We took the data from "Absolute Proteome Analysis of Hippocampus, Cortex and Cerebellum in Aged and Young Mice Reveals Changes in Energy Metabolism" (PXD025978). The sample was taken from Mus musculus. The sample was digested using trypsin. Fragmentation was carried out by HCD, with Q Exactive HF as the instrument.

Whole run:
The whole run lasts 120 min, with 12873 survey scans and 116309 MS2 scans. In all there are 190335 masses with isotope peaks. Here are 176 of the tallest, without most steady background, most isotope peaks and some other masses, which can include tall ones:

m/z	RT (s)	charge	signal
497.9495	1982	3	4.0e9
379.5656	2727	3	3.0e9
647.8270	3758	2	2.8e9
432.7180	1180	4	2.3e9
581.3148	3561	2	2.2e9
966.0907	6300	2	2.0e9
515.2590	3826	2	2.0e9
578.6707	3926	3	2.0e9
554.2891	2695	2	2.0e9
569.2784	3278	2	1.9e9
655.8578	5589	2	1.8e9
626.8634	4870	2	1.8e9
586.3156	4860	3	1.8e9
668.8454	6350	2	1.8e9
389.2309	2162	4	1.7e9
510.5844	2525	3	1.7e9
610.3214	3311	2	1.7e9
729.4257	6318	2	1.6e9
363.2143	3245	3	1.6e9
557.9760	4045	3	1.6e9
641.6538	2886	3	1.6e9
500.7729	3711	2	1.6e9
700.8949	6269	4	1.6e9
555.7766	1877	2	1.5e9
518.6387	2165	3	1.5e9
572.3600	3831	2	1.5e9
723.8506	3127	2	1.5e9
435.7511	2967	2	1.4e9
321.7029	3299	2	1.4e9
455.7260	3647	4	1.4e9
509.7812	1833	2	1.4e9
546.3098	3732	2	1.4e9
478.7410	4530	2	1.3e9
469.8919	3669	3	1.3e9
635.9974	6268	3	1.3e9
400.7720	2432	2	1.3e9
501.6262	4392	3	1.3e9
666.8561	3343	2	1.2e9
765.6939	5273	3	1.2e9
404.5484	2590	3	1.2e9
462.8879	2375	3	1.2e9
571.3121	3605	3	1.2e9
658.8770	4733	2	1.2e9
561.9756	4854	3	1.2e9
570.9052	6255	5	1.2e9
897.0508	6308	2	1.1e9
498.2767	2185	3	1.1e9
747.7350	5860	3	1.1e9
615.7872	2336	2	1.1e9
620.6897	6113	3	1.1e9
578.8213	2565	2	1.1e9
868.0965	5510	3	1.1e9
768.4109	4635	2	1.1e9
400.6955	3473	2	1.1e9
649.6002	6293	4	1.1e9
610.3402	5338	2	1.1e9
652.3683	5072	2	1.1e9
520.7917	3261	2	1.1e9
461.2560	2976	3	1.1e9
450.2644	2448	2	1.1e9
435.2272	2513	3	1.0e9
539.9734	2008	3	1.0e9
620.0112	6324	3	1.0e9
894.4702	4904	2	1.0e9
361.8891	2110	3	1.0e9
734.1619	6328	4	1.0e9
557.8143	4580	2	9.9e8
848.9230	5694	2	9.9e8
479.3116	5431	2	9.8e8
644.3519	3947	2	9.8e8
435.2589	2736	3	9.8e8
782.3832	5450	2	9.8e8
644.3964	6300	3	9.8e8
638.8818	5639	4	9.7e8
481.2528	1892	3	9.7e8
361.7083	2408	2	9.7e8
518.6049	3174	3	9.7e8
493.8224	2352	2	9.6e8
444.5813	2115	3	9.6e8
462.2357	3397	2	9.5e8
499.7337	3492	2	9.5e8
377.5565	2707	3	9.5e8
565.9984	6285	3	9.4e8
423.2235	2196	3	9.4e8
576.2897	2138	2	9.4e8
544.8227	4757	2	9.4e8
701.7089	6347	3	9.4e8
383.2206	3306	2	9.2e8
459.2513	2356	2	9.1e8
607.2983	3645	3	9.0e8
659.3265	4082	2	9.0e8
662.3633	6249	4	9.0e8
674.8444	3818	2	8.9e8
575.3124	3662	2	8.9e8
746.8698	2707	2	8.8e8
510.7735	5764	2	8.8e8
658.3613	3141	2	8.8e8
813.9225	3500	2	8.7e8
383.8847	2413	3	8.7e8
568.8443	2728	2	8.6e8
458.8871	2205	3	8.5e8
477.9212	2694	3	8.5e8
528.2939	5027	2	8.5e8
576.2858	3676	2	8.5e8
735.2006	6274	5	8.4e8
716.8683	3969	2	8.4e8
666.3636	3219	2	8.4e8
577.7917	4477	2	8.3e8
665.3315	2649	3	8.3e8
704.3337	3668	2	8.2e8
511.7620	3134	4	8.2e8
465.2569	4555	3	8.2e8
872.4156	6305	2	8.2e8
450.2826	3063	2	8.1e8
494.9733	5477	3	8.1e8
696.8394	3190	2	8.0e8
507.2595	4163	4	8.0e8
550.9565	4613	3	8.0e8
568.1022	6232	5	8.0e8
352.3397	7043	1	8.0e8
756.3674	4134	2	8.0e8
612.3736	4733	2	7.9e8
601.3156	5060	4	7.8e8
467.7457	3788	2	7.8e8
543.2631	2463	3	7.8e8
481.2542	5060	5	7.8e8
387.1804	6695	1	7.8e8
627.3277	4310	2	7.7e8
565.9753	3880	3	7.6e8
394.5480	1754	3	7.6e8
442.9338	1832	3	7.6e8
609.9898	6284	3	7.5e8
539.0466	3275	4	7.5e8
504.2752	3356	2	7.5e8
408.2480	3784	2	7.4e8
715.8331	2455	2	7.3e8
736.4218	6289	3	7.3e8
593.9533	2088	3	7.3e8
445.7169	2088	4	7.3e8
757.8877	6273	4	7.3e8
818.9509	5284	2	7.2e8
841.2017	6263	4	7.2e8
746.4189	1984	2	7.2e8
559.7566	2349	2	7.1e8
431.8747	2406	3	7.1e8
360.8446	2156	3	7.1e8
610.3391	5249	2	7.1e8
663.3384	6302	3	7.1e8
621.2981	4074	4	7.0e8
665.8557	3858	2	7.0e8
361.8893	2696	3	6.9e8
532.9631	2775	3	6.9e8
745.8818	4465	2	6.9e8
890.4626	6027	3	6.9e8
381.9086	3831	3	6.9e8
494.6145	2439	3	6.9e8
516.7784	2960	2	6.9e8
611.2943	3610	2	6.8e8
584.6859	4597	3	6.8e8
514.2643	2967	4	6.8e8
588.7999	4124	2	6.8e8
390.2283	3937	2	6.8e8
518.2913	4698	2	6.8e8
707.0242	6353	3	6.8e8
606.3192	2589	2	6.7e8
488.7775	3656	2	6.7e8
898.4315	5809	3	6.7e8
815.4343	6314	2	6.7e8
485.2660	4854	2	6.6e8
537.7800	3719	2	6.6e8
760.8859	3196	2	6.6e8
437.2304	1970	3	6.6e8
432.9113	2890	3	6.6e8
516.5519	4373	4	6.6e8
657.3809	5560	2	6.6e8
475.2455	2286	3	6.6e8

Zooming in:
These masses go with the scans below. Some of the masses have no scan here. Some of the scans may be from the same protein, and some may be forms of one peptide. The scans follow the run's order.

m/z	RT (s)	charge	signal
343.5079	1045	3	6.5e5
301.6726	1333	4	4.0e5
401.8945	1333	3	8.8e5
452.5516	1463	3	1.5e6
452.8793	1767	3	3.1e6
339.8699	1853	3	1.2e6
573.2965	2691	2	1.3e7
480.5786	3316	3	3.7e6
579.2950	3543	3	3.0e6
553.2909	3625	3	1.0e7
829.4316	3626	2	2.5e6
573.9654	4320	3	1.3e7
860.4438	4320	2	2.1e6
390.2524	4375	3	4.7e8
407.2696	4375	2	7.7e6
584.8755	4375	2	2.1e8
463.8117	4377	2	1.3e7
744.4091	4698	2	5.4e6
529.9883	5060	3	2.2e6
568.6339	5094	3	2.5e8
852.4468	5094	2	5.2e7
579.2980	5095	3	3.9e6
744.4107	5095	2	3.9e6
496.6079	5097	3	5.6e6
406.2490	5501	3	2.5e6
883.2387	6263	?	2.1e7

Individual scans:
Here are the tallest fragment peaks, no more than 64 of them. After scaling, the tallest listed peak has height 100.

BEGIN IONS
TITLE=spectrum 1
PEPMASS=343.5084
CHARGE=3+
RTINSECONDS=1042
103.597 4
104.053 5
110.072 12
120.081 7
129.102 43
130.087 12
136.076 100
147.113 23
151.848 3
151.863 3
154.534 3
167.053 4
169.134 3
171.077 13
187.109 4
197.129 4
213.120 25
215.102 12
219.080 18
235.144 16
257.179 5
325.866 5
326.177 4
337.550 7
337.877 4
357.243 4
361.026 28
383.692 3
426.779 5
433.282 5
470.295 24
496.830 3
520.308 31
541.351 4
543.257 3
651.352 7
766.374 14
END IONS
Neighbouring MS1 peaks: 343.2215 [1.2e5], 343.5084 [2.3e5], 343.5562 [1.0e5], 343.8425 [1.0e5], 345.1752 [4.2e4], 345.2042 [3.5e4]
Ion assignments: 104.05: M immonium; 129.10: y_1-H2O+; 130.09: y_1-NH3+; 136.08: Y immonium; 147.11: y_1+; 187.11: internal-VD-CO; 215.10: internal-VD; 219.08: internal-MS; 235.14: a_2+; 326.18: y_6++; 383.69: y_7++; 433.28: y_4+; 520.31: y_5+; 651.35: y_6+; 766.37: y_7+
Leading candidate: YVDMSAKSK
Assignment confidence: very strong, 98%

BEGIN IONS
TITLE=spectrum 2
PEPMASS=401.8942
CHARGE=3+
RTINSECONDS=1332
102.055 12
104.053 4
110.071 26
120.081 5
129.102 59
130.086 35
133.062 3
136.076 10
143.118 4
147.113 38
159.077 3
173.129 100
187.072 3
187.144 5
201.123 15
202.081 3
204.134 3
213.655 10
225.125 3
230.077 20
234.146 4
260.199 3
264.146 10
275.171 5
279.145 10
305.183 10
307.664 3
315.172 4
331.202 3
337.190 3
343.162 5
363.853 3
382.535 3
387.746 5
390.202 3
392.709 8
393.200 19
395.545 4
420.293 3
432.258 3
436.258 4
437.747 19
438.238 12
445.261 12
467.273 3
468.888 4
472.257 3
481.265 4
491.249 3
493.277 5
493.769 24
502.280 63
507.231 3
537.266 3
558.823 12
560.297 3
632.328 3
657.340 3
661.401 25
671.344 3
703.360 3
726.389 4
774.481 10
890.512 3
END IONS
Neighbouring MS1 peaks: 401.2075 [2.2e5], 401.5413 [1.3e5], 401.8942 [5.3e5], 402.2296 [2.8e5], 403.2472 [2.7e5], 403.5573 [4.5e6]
Ion assignments: 102.06: E immonium; 129.10: y_1-H2O+; 130.09: y_1-NH3+; 147.11: y_1+; 173.13: a_2+; 201.12: b_2+; 202.08: internal-ND-CO; 230.08: internal-ND; 315.17: b_3+; 331.20: y_5++; 343.16: internal-LND; 387.75: y_6++; 432.26: y_3+; 436.26: y_7-H2O++; 445.26: y_7++; 493.28: y_8-H2O++; 493.77: y_8-NH3++; 502.28: y_8++; 558.82: y_9++; 661.40: y_5+; 774.48: y_6+
Leading candidate: SLNDITKREK
Assignment confidence: very strong, 99%

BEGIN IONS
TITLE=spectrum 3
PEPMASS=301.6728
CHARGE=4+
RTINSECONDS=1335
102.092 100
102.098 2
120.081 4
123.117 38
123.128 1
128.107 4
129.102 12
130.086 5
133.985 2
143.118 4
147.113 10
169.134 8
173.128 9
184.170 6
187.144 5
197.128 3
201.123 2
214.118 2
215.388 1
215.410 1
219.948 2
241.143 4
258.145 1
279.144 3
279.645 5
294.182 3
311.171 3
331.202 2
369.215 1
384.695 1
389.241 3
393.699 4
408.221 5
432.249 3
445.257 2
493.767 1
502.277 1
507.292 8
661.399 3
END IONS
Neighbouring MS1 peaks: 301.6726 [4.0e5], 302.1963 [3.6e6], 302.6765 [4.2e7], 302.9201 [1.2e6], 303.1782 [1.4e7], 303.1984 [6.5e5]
Same neutral mass as scan 2, in a different charge state and at about the same time. Shared peaks include scan 2's b_2+, y_1+, y_3+, y_5+, y_5++, y_7++ and y_8++.
Ion assignments: 129.10: y_1-H2O+; 130.09: y_1-NH3+; 147.11: y_1+; 173.13: a_2+; 201.12: b_2+; 258.15: y_2-H2O+; 331.20: y_5++; 432.25: y_3+; 445.26: y_7++; 493.77: y_8-NH3++; 502.28: y_8++; 661.40: y_5+
Leading candidate: SLNDITKREK
Assignment confidence: strong, 90%

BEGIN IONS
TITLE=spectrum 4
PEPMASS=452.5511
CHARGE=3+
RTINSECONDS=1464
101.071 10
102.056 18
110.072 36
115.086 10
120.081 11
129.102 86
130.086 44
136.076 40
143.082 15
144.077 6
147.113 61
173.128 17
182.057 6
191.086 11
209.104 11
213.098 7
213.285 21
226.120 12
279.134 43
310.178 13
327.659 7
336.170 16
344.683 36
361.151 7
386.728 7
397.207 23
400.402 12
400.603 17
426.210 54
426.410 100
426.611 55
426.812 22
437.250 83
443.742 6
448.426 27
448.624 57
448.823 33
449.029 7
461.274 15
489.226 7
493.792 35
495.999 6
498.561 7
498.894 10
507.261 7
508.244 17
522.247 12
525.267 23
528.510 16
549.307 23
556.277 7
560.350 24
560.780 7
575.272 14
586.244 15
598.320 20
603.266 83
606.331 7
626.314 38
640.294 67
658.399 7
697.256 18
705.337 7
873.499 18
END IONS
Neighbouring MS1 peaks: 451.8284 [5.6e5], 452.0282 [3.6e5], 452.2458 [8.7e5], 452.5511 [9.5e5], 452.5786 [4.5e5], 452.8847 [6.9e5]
Ion assignments: 101.07: Q immonium; 129.10: y_1-H2O+; 130.09: y_1-NH3+; 136.08: Y immonium; 147.11: y_1+; 191.09: a_2+; 310.18: y_2+; 397.21: y_3+; 489.23: b_4+; 507.26: y_4-H2O+; 508.24: y_4-NH3+; 525.27: y_4+; 575.27: a_5+; 586.24: b_5-NH3+; 603.27: b_5+; 640.29: y_5+
Leading candidate: SMRNNIDQSYK
Assignment confidence: very strong, 99%

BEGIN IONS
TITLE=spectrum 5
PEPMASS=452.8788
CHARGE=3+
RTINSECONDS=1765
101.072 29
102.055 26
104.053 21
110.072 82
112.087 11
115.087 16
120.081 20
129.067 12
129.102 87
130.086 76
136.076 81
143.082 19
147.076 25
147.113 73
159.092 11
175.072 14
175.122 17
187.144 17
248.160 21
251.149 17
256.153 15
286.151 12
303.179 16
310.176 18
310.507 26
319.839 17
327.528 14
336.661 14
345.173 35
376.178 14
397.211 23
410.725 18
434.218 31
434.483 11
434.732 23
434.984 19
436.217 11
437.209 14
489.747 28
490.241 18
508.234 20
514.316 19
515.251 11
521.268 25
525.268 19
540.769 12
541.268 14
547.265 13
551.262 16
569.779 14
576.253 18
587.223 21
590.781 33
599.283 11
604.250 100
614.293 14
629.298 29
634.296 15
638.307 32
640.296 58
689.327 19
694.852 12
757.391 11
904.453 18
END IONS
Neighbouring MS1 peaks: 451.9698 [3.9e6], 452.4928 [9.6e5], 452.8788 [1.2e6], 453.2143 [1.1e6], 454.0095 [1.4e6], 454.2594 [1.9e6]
Compared with scan 4, the neutral mass is about 0.98 Da heavier. Shared peaks include scan 4's y_1+, y_2+, y_3+, y_4+ and y_5+. Shifted by that mass: that scan's b_5+ to 604.25.
Ion assignments: 101.07: Q immonium; 104.05: M immonium; 112.09: R-NH3 immonium; 129.10: y_1-H2O+; 130.09: y_1-NH3+; 136.08: Y immonium; 147.08: y_2-NH3++; 147.11: y_1+; 310.18: y_2+; 397.21: y_3+; 525.27: y_4+; 569.78: y_9++; 576.25: a_5+; 587.22: b_5-NH3+; 604.25: b_5+; 640.30: y_5+
Leading candidate: SMRNN(deam)IDQSYK
Assignment confidence: weak, 55%
Alternatives: SMRN(deam)NIDQSYK, weak, 45%
The peaks do not settle the modification site.

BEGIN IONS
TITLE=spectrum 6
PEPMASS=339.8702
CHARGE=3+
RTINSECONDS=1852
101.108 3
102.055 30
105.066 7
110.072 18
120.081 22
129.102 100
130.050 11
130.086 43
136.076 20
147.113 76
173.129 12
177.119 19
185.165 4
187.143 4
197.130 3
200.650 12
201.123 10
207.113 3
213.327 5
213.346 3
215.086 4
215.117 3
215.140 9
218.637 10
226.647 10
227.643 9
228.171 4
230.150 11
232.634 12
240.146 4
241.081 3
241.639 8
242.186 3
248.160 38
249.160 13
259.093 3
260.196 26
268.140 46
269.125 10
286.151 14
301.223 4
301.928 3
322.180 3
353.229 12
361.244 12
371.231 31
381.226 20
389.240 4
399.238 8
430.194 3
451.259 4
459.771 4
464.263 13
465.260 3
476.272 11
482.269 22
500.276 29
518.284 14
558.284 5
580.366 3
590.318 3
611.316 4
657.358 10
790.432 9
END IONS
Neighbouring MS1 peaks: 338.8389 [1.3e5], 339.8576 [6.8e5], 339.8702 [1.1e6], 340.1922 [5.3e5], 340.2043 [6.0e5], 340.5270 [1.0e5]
Ion assignments: 101.11: K immonium; 129.10: y_1-H2O+; 130.09: y_1-NH3+; 147.11: y_1+; 228.17: b_2+; 230.15: y_2-H2O+; 248.16: y_2+; 361.24: y_3+; 430.19: internal-SLND; 451.26: y_8-NH3++; 459.77: y_8++; 476.27: y_4+; 590.32: y_5+; 657.36: b_6+; 790.43: y_7+
Leading candidate: VKSLNDITK
Assignment confidence: very strong, 99%

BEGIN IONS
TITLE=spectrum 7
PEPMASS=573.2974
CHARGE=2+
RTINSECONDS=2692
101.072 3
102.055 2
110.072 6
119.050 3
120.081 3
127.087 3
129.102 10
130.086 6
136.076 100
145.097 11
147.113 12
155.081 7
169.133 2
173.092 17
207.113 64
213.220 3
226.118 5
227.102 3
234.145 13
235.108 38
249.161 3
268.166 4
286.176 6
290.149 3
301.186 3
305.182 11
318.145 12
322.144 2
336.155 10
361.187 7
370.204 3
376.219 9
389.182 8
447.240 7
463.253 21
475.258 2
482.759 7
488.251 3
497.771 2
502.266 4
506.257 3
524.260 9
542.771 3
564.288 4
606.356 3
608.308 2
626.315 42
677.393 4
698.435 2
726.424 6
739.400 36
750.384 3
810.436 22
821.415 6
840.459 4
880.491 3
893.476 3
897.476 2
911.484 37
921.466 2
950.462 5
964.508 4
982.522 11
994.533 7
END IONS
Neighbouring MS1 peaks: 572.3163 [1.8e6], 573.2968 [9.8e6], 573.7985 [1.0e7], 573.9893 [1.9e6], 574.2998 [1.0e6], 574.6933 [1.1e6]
Ion assignments: 129.10: y_1-H2O+; 130.09: y_1-NH3+; 136.08: Y immonium; 145.10: internal-AT-CO; 147.11: y_1+; 155.08: internal-AT-H2O; 173.09: internal-AT; 207.11: a_2+; 234.15: y_2+; 235.11: b_2+; 268.17: internal-TAL-H2O; 286.18: internal-TAL; 305.18: y_3+; 318.15: b_3-H2O+; 336.16: b_3+; 370.20: y_7++; 376.22: y_4+; 389.18: b_4-H2O+; 447.24: y_9-H2O++; 463.25: y_5+; 482.76: y_10-H2O++; 502.27: b_5-H2O+; 564.29: parent-H2O++; 608.31: y_6-H2O+; 626.32: y_6+; 739.40: y_7+; 810.44: y_8+; 893.48: y_9-H2O+; 911.48: y_9+; 964.51: y_10-H2O+; 982.52: y_10+
Leading candidate: YATALYSAASK
Assignment confidence: very strong, 99%

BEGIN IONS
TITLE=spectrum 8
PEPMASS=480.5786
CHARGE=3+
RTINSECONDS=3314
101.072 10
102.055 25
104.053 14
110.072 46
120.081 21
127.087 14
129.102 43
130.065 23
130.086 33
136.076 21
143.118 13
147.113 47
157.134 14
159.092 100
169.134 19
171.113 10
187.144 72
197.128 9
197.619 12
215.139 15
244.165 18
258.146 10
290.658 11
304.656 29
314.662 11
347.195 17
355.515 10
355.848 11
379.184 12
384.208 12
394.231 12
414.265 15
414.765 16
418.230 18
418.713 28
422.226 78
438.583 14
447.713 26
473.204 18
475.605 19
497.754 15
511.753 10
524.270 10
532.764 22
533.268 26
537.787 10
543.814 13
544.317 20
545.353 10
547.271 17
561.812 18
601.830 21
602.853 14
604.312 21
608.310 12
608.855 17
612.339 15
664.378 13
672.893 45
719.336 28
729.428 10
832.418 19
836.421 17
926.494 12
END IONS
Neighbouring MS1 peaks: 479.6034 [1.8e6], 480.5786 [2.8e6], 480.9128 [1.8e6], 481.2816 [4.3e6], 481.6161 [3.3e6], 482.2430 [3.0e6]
Ion assignments: 101.07: Q immonium; 102.06: E immonium; 110.07: H immonium; 129.10: y_1-H2O+; 130.09: y_1-NH3+; 147.11: y_1+; 159.09: W immonium; 258.15: y_2-H2O+; 304.66: b_4++; 347.20: y_3+; 394.23: a_3+; 418.23: y_4+; 418.71: b_6++; 422.23: b_3+; 511.75: b_7++; 547.27: b_8++; 604.31: y_5+; 608.31: b_4+; 719.34: y_6+; 832.42: y_7+; 836.42: b_6+
Leading candidate: RQHWLDWAAEK
Assignment confidence: very strong, 99%

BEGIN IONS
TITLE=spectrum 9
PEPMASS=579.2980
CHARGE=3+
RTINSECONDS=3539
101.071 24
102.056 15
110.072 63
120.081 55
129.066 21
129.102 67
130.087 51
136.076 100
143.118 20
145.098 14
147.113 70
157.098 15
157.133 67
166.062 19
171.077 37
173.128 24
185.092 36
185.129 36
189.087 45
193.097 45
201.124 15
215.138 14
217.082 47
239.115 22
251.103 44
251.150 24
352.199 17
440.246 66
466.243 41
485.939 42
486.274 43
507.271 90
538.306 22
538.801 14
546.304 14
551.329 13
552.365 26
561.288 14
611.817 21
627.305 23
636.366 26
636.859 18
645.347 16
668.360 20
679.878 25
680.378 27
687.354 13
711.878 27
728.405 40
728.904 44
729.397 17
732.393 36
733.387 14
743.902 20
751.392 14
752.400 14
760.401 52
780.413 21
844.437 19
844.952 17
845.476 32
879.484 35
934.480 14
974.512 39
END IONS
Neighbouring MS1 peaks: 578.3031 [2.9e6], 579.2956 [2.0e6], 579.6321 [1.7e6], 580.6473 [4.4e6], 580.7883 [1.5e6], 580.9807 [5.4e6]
Ion assignments: 102.06: E immonium; 129.10: y_1-H2O+; 130.09: y_1-NH3+; 147.11: y_1+; 189.09: a_2+; 217.08: b_2+; 507.27: y_14+++; 538.31: y_10++; 611.82: y_11++; 668.36: y_12++; 679.88: y_13-CH4SO++; 680.38: y_13-CH4SO++ M+1; 711.88: y_13++; 728.41: y_14-CH4SO++; 728.90: y_14-CH4SO++ M+1; 751.39: y_14-H2O++; 760.40: y_14++
Leading candidate: TDPSIM(ox)GGM(ox)IVRIGEK
Assignment confidence: strong, 90%

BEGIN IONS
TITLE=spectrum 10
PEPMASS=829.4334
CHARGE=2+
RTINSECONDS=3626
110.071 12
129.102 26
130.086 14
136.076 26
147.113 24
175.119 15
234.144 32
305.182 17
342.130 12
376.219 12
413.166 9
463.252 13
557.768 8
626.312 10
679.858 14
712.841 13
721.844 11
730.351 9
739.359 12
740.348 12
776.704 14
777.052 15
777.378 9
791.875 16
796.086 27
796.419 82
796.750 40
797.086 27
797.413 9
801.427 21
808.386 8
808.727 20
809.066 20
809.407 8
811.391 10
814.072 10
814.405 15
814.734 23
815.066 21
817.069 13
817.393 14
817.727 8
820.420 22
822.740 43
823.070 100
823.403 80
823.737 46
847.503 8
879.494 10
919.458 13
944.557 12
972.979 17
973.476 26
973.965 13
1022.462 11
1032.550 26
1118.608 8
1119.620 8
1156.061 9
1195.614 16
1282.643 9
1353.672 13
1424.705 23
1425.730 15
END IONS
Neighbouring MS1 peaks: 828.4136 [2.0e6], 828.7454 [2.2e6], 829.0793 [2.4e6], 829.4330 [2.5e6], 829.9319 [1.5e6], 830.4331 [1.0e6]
Relative to scan 7, the neutral mass is about 512.27 Da heavier. Shared peaks include that scan's y_1+, y_2+, y_3+, y_4+, y_5+ and y_6+.
Ion assignments: 129.10: y_1-H2O+; 130.09: y_1-NH3+; 136.08: Y immonium; 147.11: y_1+; 234.14: y_2+; 305.18: y_3+; 376.22: y_4+; 463.25: y_5+; 626.31: y_6+; 679.86: y_13++; 730.35: b_7-NH3+; 820.42: parent-H2O++; 919.46: b_9+; 1032.55: b_10+; 1195.61: b_11+; 1282.64: b_12+; 1353.67: b_13+; 1424.71: b_14+
Leading candidate: GIEGRYATALYSAASK
Assignment confidence: very strong, 99%

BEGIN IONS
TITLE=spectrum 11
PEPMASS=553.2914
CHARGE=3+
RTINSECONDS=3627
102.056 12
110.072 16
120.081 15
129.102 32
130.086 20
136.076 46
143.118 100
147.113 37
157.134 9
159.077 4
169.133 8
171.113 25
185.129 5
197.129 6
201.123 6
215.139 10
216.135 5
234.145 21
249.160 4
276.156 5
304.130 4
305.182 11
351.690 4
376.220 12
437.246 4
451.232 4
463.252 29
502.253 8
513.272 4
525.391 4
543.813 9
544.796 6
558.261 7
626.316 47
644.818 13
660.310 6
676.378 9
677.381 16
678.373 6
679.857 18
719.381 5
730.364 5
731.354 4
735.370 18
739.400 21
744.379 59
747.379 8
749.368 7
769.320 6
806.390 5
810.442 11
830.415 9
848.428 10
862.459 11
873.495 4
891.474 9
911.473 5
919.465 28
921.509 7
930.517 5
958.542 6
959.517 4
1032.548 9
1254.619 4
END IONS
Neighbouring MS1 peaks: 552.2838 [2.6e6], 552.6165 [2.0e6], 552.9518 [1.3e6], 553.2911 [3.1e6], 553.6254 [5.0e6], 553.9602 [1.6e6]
Same neutral mass as scan 10, at another charge and at about the same time. Shared peaks include that scan's b_10+, y_1+, y_2+, y_3+, y_4+, y_5+, y_6+ and y_13++.
Ion assignments: 102.06: E immonium; 129.10: y_1-H2O+; 130.09: y_1-NH3+; 136.08: Y immonium; 143.12: a_2+; 147.11: y_1+; 157.13: internal-AL-CO; 159.08: internal-SA; 171.11: b_2+; 185.13: internal-AL; 216.14: y_2-H2O+; 234.15: y_2+; 305.18: y_3+; 376.22: y_4+; 451.23: b_9-H2O++; 463.25: y_5+; 626.32: y_6+; 679.86: y_13++; 719.38: a_7+; 735.37: y_14-H2O++; 739.40: y_7+; 744.38: y_14++; 747.38: b_7+; 810.44: y_8+; 830.42: b_8-H2O+; 848.43: b_8+; 891.47: a_9+; 919.47: b_9+; 1032.55: b_10+
Leading candidate: GIEGRYATALYSAASK
Assignment confidence: very strong, 99%

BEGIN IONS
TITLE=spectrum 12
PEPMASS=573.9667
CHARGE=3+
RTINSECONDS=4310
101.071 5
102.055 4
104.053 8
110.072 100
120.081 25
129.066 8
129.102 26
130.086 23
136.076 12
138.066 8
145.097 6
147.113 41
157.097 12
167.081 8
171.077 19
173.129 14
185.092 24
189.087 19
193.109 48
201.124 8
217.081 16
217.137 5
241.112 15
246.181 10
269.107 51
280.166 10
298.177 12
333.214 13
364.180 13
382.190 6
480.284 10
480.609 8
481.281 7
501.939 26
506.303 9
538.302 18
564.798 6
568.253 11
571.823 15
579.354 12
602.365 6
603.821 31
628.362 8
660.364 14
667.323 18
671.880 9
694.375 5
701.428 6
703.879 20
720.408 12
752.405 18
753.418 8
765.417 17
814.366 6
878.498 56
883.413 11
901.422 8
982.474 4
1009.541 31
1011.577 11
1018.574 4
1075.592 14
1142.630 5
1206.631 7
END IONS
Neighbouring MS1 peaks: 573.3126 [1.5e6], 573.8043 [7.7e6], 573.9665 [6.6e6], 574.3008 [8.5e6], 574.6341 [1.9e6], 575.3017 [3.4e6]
Compared with scan 9, the neutral mass is about 15.99 Da lighter. Recurring here: that scan's b_2+, y_1+ and y_10++. Moved by the same mass, divided by the ion's charge: scan 9's y_11++ to 603.82, y_12++ to 660.36, y_13++ to 703.88, y_14++ to 752.41, y_14+++ to 501.94.
Ion assignments: 102.06: E immonium; 104.05: M immonium; 129.10: y_1-H2O+; 130.09: y_1-NH3+; 147.11: y_1+; 189.09: a_2+; 217.08: b_2+; 280.17: internal-PSI-H2O; 298.18: internal-PSI; 481.28: y_8++; 501.94: y_14+++; 506.30: y_10-CH4SO++; 538.30: y_10++; 571.82: y_11-CH4SO++; 602.37: y_5+; 603.82: y_11++; 628.36: y_12-CH4SO++; 660.36: y_12++; 671.88: y_13-CH4SO++; 701.43: y_6+; 703.88: y_13++; 720.41: y_14-CH4SO++; 752.41: y_14++; 1018.57: y_9+; 1075.59: y_10+; 1142.63: y_11-CH4SO+; 1206.63: y_11+
Leading candidate: TDPSIMGGM(ox)IVRIGEK
Assignment confidence: very strong, 99%

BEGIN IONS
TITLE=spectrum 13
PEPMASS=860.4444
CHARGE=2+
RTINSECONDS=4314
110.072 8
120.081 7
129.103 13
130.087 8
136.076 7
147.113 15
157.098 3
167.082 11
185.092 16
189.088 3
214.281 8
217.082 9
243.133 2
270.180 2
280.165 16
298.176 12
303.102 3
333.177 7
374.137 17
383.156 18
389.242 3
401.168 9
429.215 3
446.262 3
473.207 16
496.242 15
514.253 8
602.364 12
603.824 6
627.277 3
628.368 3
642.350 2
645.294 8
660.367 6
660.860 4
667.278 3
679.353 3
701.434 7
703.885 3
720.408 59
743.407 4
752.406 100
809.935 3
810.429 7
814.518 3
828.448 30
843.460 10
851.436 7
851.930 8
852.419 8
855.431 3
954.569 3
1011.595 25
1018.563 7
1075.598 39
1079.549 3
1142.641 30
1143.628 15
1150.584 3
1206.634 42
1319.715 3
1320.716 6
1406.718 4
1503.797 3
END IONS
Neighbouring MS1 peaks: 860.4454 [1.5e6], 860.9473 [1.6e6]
Same neutral mass as scan 12, at another charge and at about the same time. Recurring here: scan 12's y_6+, y_9+, y_10+, y_11+, y_11++, y_12++, y_13++ and y_14++.
Ion assignments: 129.10: y_1-H2O+; 130.09: y_1-NH3+; 147.11: y_1+; 157.10: internal-PS-CO; 167.08: internal-PS-H2O; 185.09: internal-PS; 189.09: a_2+; 217.08: b_2+; 280.17: internal-PSI-H2O; 298.18: internal-PSI; 333.18: y_3+; 383.16: b_4-H2O+; 401.17: b_4+; 429.22: internal-PSIM; 446.26: y_4+; 496.24: b_5-H2O+; 514.25: b_5+; 602.36: y_5+; 603.82: y_11++; 627.28: b_6-H2O+; 628.37: y_12-CH4SO++; 645.29: b_6+; 660.37: y_12++; 701.43: y_6+; 703.89: y_13++; 720.41: y_14-CH4SO++; 743.41: y_14-H2O++; 752.41: y_14++; 814.52: y_7+; 828.45: parent-CH4SO++; 851.44: parent-H2O++; 851.93: parent-NH3++; 1011.60: y_10-CH4SO+; 1018.56: y_9+; 1075.60: y_10+; 1142.64: y_11-CH4SO+; 1206.63: y_11+; 1319.72: y_12+; 1503.80: y_14+
Leading candidate: TDPSIMGGM(ox)IVRIGEK
Assignment confidence: very strong, 99%

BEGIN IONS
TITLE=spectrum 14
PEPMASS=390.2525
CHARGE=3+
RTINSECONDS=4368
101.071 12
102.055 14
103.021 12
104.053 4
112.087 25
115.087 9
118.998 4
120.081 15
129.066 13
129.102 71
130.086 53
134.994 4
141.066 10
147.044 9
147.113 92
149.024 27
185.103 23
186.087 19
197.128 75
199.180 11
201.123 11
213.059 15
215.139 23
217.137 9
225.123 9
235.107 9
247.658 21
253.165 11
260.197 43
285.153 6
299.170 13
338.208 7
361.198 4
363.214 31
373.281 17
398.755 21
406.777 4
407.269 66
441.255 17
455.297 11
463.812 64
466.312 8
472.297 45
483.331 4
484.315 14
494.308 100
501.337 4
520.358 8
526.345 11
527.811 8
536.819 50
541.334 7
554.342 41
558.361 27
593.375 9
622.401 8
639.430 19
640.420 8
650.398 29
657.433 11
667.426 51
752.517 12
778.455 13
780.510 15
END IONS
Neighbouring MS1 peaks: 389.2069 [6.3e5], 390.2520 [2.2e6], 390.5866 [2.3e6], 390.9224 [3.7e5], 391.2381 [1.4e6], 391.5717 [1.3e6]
Ion assignments: 101.07: Q immonium; 102.06: a_1+; 112.09: R-NH3 immonium; 129.10: y_1-H2O+; 130.09: y_1-NH3+; 147.11: y_1+; 186.09: internal-GQ; 215.14: a_2+; 225.12: b_2-H2O+; 247.66: b_4-H2O++; 260.20: y_2+; 299.17: internal-GQL; 338.21: b_3-H2O+; 373.28: y_3+; 398.76: y_7-NH3++; 407.27: y_7++; 441.26: internal-RVGQ; 455.30: y_8-NH3++; 463.81: y_8++; 483.33: y_4-H2O+; 484.32: y_4-NH3+; 494.31: b_4-H2O+; 501.34: y_4+; 520.36: y_9++; 541.33: y_5-NH3+; 558.36: y_5+; 593.38: b_5-H2O+; 650.40: b_6-H2O+; 657.43: y_6+; 778.46: b_7-H2O+
Leading candidate: ELLRVGQLLK
Assignment confidence: very strong, 99%

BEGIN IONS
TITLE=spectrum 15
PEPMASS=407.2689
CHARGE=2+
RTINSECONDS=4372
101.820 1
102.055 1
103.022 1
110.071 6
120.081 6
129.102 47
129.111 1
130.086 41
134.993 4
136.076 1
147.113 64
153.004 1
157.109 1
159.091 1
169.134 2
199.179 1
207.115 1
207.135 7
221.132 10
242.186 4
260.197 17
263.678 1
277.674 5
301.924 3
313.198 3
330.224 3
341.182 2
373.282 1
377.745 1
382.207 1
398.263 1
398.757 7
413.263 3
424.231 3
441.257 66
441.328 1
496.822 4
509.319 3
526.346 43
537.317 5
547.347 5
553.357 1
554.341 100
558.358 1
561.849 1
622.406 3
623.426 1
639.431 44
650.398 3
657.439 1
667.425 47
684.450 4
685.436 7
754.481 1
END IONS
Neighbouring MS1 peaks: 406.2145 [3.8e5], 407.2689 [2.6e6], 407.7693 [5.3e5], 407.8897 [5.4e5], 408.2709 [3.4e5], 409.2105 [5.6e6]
Compared with scan 14, the neutral mass is about 355.21 Da lighter. The two peak together, so the shorter may have broken off the longer in the ion source. Recurring here: that scan's y_1+, y_2+, y_3+ and y_5+.
Ion assignments: 129.10: y_1-H2O+; 129.11: a_1+; 130.09: y_1-NH3+; 147.11: y_1+; 221.13: b_4++; 242.19: y_2-H2O+; 260.20: y_2+; 277.67: b_5++; 313.20: b_3+; 373.28: y_3+; 398.26: parent-H2O++; 398.76: parent-NH3++; 413.26: a_4+; 424.23: b_4-NH3+; 441.26: b_4+; 526.35: a_5+; 537.32: b_5-NH3+; 554.34: b_5+; 558.36: y_5+; 639.43: a_6+; 650.40: b_6-NH3+; 667.43: b_6+
Leading candidate: RVGQLLK
Assignment confidence: strong, 95%

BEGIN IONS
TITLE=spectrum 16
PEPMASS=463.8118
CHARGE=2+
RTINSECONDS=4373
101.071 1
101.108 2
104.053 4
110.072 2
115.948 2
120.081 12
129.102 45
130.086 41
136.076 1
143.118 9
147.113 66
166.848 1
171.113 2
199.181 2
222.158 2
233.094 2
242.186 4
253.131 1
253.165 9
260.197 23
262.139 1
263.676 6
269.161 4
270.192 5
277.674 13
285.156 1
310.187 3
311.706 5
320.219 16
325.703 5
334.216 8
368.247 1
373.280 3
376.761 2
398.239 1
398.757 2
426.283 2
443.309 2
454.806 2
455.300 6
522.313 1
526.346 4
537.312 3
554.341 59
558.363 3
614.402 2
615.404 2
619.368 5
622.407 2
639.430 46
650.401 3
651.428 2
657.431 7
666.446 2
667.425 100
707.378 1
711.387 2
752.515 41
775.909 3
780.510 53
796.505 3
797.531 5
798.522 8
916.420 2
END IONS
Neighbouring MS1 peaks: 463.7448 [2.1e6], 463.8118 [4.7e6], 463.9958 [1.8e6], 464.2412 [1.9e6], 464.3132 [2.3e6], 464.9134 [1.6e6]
Compared with scan 15, this peptide measures about 113.09 Da heavier. The two peak together, so the shorter may have broken off the longer in the ion source. The peaks in common include scan 15's y_1+, y_2+, y_3+ and y_5+. Moved by the same mass, divided by the ion's charge: scan 15's b_3+ to 426.28 (b_4+ here), b_4+ to 554.34 (b_5+ here), b_4++ to 277.67 (b_5++ here), b_5+ to 667.43 (b_6+ here), b_5++ to 334.22 (b_6++ here).
Ion assignments: 101.07: Q immonium; 101.11: K immonium; 129.10: y_1-H2O+; 130.09: y_1-NH3+; 147.11: y_1+; 242.19: y_2-H2O+; 253.17: b_2-NH3+; 260.20: y_2+; 269.16: b_5-NH3++; 270.19: b_2+; 277.67: b_5++; 285.16: internal-VGQ; 325.70: b_6-NH3++; 334.22: b_6++; 373.28: y_3+; 398.24: internal-VGQL; 398.76: y_7-NH3++; 426.28: b_4+; 454.81: parent-H2O++; 455.30: parent-NH3++; 526.35: a_5+; 537.31: b_5-NH3+; 554.34: b_5+; 558.36: y_5+; 639.43: a_6+; 650.40: b_6-NH3+; 657.43: y_6+; 667.43: b_6+; 752.52: a_7+; 780.51: b_7+; 796.51: y_7-NH3+
Leading candidate: LRVGQLLK
Assignment confidence: very strong, 99%

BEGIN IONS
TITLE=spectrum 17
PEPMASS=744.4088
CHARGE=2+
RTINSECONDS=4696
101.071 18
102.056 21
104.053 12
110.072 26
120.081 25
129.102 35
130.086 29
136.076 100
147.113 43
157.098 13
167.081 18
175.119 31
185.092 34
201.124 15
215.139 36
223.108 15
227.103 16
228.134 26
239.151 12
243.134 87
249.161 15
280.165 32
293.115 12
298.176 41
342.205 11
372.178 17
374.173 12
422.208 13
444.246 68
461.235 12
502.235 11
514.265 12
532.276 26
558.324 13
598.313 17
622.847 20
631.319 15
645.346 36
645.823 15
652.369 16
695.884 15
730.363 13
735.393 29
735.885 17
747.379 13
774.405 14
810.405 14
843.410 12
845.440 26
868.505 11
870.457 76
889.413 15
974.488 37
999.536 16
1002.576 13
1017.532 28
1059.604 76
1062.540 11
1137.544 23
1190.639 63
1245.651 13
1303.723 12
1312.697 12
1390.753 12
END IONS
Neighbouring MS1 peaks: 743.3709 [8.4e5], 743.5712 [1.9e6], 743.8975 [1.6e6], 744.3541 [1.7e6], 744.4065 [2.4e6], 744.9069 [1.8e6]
Ion assignments: 102.06: E immonium; 104.05: M immonium; 129.10: y_1-H2O+; 130.09: y_1-NH3+; 147.11: y_1+; 157.10: a_2+; 167.08: b_2-H2O+; 185.09: b_2+; 280.17: b_3-H2O+; 298.18: b_3+; 652.37: y_12++; 695.88: y_13++; 1002.58: y_9+; 1059.60: y_10+; 1190.64: y_11+; 1303.72: y_12+; 1390.75: y_13+
Leading candidate: PSIMGGMIVRIGEK
Assignment confidence: strong, 90%

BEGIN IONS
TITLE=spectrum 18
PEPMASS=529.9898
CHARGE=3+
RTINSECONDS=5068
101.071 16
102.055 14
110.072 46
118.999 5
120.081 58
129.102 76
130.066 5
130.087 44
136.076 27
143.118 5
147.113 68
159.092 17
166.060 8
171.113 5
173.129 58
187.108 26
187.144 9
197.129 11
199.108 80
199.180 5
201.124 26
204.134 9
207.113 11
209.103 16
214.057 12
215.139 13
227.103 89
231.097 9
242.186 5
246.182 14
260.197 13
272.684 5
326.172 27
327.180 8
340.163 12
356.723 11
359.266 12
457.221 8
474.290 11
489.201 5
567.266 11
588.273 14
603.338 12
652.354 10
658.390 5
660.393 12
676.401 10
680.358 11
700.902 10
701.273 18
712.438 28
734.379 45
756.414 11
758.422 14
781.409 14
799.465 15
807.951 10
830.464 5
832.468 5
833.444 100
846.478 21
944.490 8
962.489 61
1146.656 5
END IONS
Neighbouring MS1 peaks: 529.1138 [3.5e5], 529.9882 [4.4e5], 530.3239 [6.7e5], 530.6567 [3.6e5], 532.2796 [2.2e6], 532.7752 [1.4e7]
Ion assignments: 101.07: Q immonium; 120.08: F immonium; 129.10: y_1-H2O+; 130.09: y_1-NH3+; 147.11: y_1+; 173.13: a_2+; 187.14: y_3++; 201.12: b_2+; 242.19: y_2-H2O+; 260.20: y_2+; 340.16: internal-PNQ; 356.72: y_6++; 658.39: b_6-H2O+; 676.40: b_6+; 712.44: y_6+; 799.47: y_7+; 1146.66: y_10+
Leading candidate: TVLKSFLSPNQILK
Assignment confidence: very strong, 99%

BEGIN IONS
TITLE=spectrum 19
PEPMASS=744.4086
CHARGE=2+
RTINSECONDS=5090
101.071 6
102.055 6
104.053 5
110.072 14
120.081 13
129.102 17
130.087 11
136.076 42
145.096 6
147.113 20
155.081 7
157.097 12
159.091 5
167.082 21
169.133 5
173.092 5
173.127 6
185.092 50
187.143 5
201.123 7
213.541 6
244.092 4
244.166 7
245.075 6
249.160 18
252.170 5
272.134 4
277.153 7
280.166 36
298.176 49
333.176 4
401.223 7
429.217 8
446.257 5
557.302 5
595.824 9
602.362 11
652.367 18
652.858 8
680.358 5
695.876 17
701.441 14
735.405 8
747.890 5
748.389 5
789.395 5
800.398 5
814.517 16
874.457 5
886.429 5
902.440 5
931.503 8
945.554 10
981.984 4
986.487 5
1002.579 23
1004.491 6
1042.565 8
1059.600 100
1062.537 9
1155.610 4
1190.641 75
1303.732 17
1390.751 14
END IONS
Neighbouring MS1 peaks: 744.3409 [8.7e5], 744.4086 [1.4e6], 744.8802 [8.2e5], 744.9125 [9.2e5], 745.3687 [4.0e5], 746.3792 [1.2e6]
The same precursor as scan 17, but 7 min later. The peaks in common include that scan's y_1+, y_9+, y_10+, y_11+, y_12+, y_12++, y_13+ and y_13++.
Ion assignments: 102.06: E immonium; 104.05: M immonium; 129.10: y_1-H2O+; 130.09: y_1-NH3+; 147.11: y_1+; 157.10: a_2+; 167.08: b_2-H2O+; 173.13: internal-SI-CO; 185.09: b_2+; 201.12: internal-SI; 280.17: b_3-H2O+; 298.18: b_3+; 333.18: y_3+; 401.22: a_4+; 429.22: b_4+; 446.26: y_4+; 595.82: y_11++; 602.36: y_5+; 652.37: y_12++; 695.88: y_13++; 735.41: parent-H2O++; 814.52: y_7+; 945.55: y_8+; 1002.58: y_9+; 1042.57: b_10+; 1059.60: y_10+; 1190.64: y_11+; 1303.73: y_12+; 1390.75: y_13+
Leading candidate: PSIMGGMIVRIGEK
Assignment confidence: very strong, 99%

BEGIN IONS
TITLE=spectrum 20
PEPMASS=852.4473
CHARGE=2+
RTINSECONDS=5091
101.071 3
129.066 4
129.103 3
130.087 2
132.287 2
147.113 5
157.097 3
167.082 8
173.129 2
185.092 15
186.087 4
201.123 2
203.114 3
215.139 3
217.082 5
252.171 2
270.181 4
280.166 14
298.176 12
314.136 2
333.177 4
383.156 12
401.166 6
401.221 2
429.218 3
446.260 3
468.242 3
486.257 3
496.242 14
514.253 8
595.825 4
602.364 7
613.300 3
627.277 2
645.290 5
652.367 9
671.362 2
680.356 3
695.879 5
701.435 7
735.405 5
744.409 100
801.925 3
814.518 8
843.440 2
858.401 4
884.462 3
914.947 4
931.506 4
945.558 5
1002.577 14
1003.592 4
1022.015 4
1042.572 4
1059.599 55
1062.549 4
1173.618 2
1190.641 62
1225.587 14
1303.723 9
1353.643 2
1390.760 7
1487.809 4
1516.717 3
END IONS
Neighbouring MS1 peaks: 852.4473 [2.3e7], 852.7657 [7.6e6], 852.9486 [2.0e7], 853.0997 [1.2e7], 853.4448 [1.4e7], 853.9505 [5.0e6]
Relative to scan 13, the neutral mass is about 15.99 Da lighter. The peaks in common include that scan's b_5+, b_6+, y_1+, y_3+, y_4+, y_5+, y_6+ and y_7+. Shifted by that mass, divided by the ion's charge: scan 13's y_9+ to 1002.58, y_10+ to 1059.60, y_11+ to 1190.64, y_11++ to 595.83, y_12+ to 1303.72.
Ion assignments: 129.10: y_1-H2O+; 130.09: y_1-NH3+; 147.11: y_1+; 157.10: internal-PS-CO; 167.08: internal-PS-H2O; 173.13: internal-SI-CO; 185.09: internal-PS; 201.12: internal-SI; 217.08: b_2+; 280.17: internal-PSI-H2O; 298.18: internal-PSI; 314.14: b_3+; 333.18: y_3+; 383.16: b_4-H2O+; 401.17: b_4+; 401.22: internal-GMIV; 429.22: internal-PSIM; 446.26: y_4+; 486.26: a_5+; 496.24: b_5-H2O+; 514.25: b_5+; 595.83: y_11++; 602.36: y_5+; 627.28: b_6-H2O+; 645.29: b_6+; 652.37: y_12++; 695.88: y_13++; 701.44: y_6+; 735.41: y_14-H2O++; 744.41: y_14++; 801.93: y_15++; 814.52: y_7+; 843.44: parent-H2O++; 945.56: y_8+; 1002.58: y_9+; 1042.57: y_10-NH3+; 1059.60: y_10+; 1173.62: y_11-NH3+; 1190.64: y_11+; 1303.72: y_12+; 1390.76: y_13+; 1487.81: y_14+
Leading candidate: TDPSIMGGMIVRIGEK
Assignment confidence: very strong, 99%
Probable second peptide in the scan: GAGQTVTIIAQYQPEDYARFEAK [z=3] - 129.07: b_2+; 186.09: b_3+; 884.46: y_7+; 1225.59: y_10+; 1353.64: y_11+; 1516.72: y_12+

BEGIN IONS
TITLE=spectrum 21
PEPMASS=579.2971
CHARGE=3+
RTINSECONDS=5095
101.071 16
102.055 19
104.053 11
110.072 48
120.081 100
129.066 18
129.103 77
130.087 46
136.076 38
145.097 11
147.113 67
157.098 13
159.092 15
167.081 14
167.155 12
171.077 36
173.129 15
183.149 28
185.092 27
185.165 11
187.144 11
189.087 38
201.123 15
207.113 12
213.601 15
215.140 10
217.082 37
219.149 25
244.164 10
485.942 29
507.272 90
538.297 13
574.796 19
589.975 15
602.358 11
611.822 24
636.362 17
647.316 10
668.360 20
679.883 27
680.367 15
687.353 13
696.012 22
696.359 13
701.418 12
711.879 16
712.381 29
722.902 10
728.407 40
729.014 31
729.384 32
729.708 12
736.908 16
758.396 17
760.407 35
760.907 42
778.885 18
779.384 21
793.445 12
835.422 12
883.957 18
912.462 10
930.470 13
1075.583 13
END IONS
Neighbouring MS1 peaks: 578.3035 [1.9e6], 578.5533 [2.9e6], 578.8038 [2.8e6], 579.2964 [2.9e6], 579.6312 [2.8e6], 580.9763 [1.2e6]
Same precursor as scan 9, but 26 min later. The peaks in common include scan 9's b_2+, y_1+, y_10++, y_11++, y_12++, y_13++, y_14++ and y_14+++.
Ion assignments: 102.06: E immonium; 104.05: M immonium; 129.10: y_1-H2O+; 130.09: y_1-NH3+; 147.11: y_1+; 189.09: a_2+; 217.08: b_2+; 507.27: y_14+++; 538.30: y_10++; 602.36: y_5+; 611.82: y_11++; 636.36: y_12-CH4SO++; 668.36: y_12++; 701.42: y_6+; 711.88: y_13++; 728.41: y_14-CH4SO++; 760.41: y_14++; 760.91: y_14++ M+1; 1075.58: y_10+
Leading candidate: TDPSIM(ox)GGM(ox)IVRIGEK
Assignment confidence: very strong, 99%

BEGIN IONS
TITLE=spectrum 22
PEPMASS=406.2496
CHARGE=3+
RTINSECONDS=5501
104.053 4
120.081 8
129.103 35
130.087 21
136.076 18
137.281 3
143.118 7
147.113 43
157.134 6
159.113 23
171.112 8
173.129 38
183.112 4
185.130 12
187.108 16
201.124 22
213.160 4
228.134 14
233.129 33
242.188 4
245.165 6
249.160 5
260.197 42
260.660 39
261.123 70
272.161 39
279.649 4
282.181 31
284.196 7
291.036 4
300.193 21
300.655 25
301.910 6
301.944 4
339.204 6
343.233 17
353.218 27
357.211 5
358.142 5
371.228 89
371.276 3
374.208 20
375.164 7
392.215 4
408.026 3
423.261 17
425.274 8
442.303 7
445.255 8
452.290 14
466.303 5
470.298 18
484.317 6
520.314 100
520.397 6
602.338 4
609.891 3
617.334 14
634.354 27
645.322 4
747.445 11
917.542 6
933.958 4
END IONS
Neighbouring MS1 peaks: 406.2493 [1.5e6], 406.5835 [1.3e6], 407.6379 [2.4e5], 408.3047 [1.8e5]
Ion assignments: 129.10: y_1-H2O+; 130.09: y_1-NH3+; 136.08: Y immonium; 143.12: internal-AV-CO; 147.11: y_1+; 157.13: internal-LA-CO; 159.11: a_2+; 171.11: internal-AV; 173.13: internal-SL-CO; 183.11: internal-SL-H2O; 185.13: internal-LA; 187.11: b_2+; 201.12: internal-SL; 213.16: internal-VL; 228.13: internal-LN; 233.13: internal-PY-CO; 242.19: y_2-H2O+; 260.20: y_2+; 260.66: y_4++; 261.12: internal-PY; 272.16: internal-SLA; 282.18: b_3-H2O+; 284.20: internal-LAV; 300.19: b_3+; 343.23: a_4+; 353.22: b_4-H2O+; 371.23: b_4+; 374.21: internal-PYI; 375.16: internal-NPY; 423.26: y_3+; 442.30: a_5+; 452.29: b_5-H2O+; 470.30: b_5+; 520.31: y_4+; 617.33: y_5-NH3+; 634.35: y_5+; 747.45: y_6+; 917.54: y_8+
Leading candidate: VSLAVLNPYIK
Assignment confidence: very strong, 99%

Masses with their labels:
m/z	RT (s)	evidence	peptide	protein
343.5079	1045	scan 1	YVDMSAKSK	Atp5po
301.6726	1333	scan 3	SLNDITKREK	Atp5po
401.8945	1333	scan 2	SLNDITKREK	Atp5po
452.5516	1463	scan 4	SMRNNIDQSYK	Dhrs7
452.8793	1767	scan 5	SMRNN(deam)IDQSYK (site uncertain)	Dhrs7
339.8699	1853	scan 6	VKSLNDITK	Atp5po
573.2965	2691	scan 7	YATALYSAASK	Atp5po
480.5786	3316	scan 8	RQHWLDWAAEK	Slc15a2
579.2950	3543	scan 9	TDPSIM(ox)GGM(ox)IVRIGEK	Atp5po
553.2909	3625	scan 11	GIEGRYATALYSAASK	Atp5po
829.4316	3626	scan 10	GIEGRYATALYSAASK	Atp5po
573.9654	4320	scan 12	TDPSIMGGM(ox)IVRIGEK	Atp5po
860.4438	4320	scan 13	TDPSIMGGM(ox)IVRIGEK	Atp5po
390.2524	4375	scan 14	ELLRVGQLLK	Atp5po
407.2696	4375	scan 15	RVGQLLK	Atp5po (or a close relative)
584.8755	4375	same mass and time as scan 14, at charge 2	ELLRVGQLLK	Atp5po
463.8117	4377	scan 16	LRVGQLLK	Atp5po
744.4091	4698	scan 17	PSIMGGMIVRIGEK	Atp5po
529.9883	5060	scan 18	TVLKSFLSPNQILK	Atp5po
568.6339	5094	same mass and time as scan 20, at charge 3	TDPSIMGGMIVRIGEK	Atp5po
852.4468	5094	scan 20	TDPSIMGGMIVRIGEK	Atp5po
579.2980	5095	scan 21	TDPSIM(ox)GGM(ox)IVRIGEK	Atp5po
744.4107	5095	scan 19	PSIMGGMIVRIGEK	Atp5po
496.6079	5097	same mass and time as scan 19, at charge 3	PSIMGGMIVRIGEK	Atp5po
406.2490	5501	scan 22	VSLAVLNPYIK	Atp5po
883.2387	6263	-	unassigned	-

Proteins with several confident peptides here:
- Scans 1, 2, 3, 6, 7, 9, 10, 11, 12, 13, 14, 15, 16, 17, 18, 19, 20, 21 and 22: 12 peptides of ATP synthase peripheral stalk subunit OSCP, mitochondrial (Atp5po, Q9DB20). These scans cover residues 36-51, 61-70, 74-84, 89-100, 159-172 and 177-201 of its 213 residues. 1 of the peptides could also come from a close relative.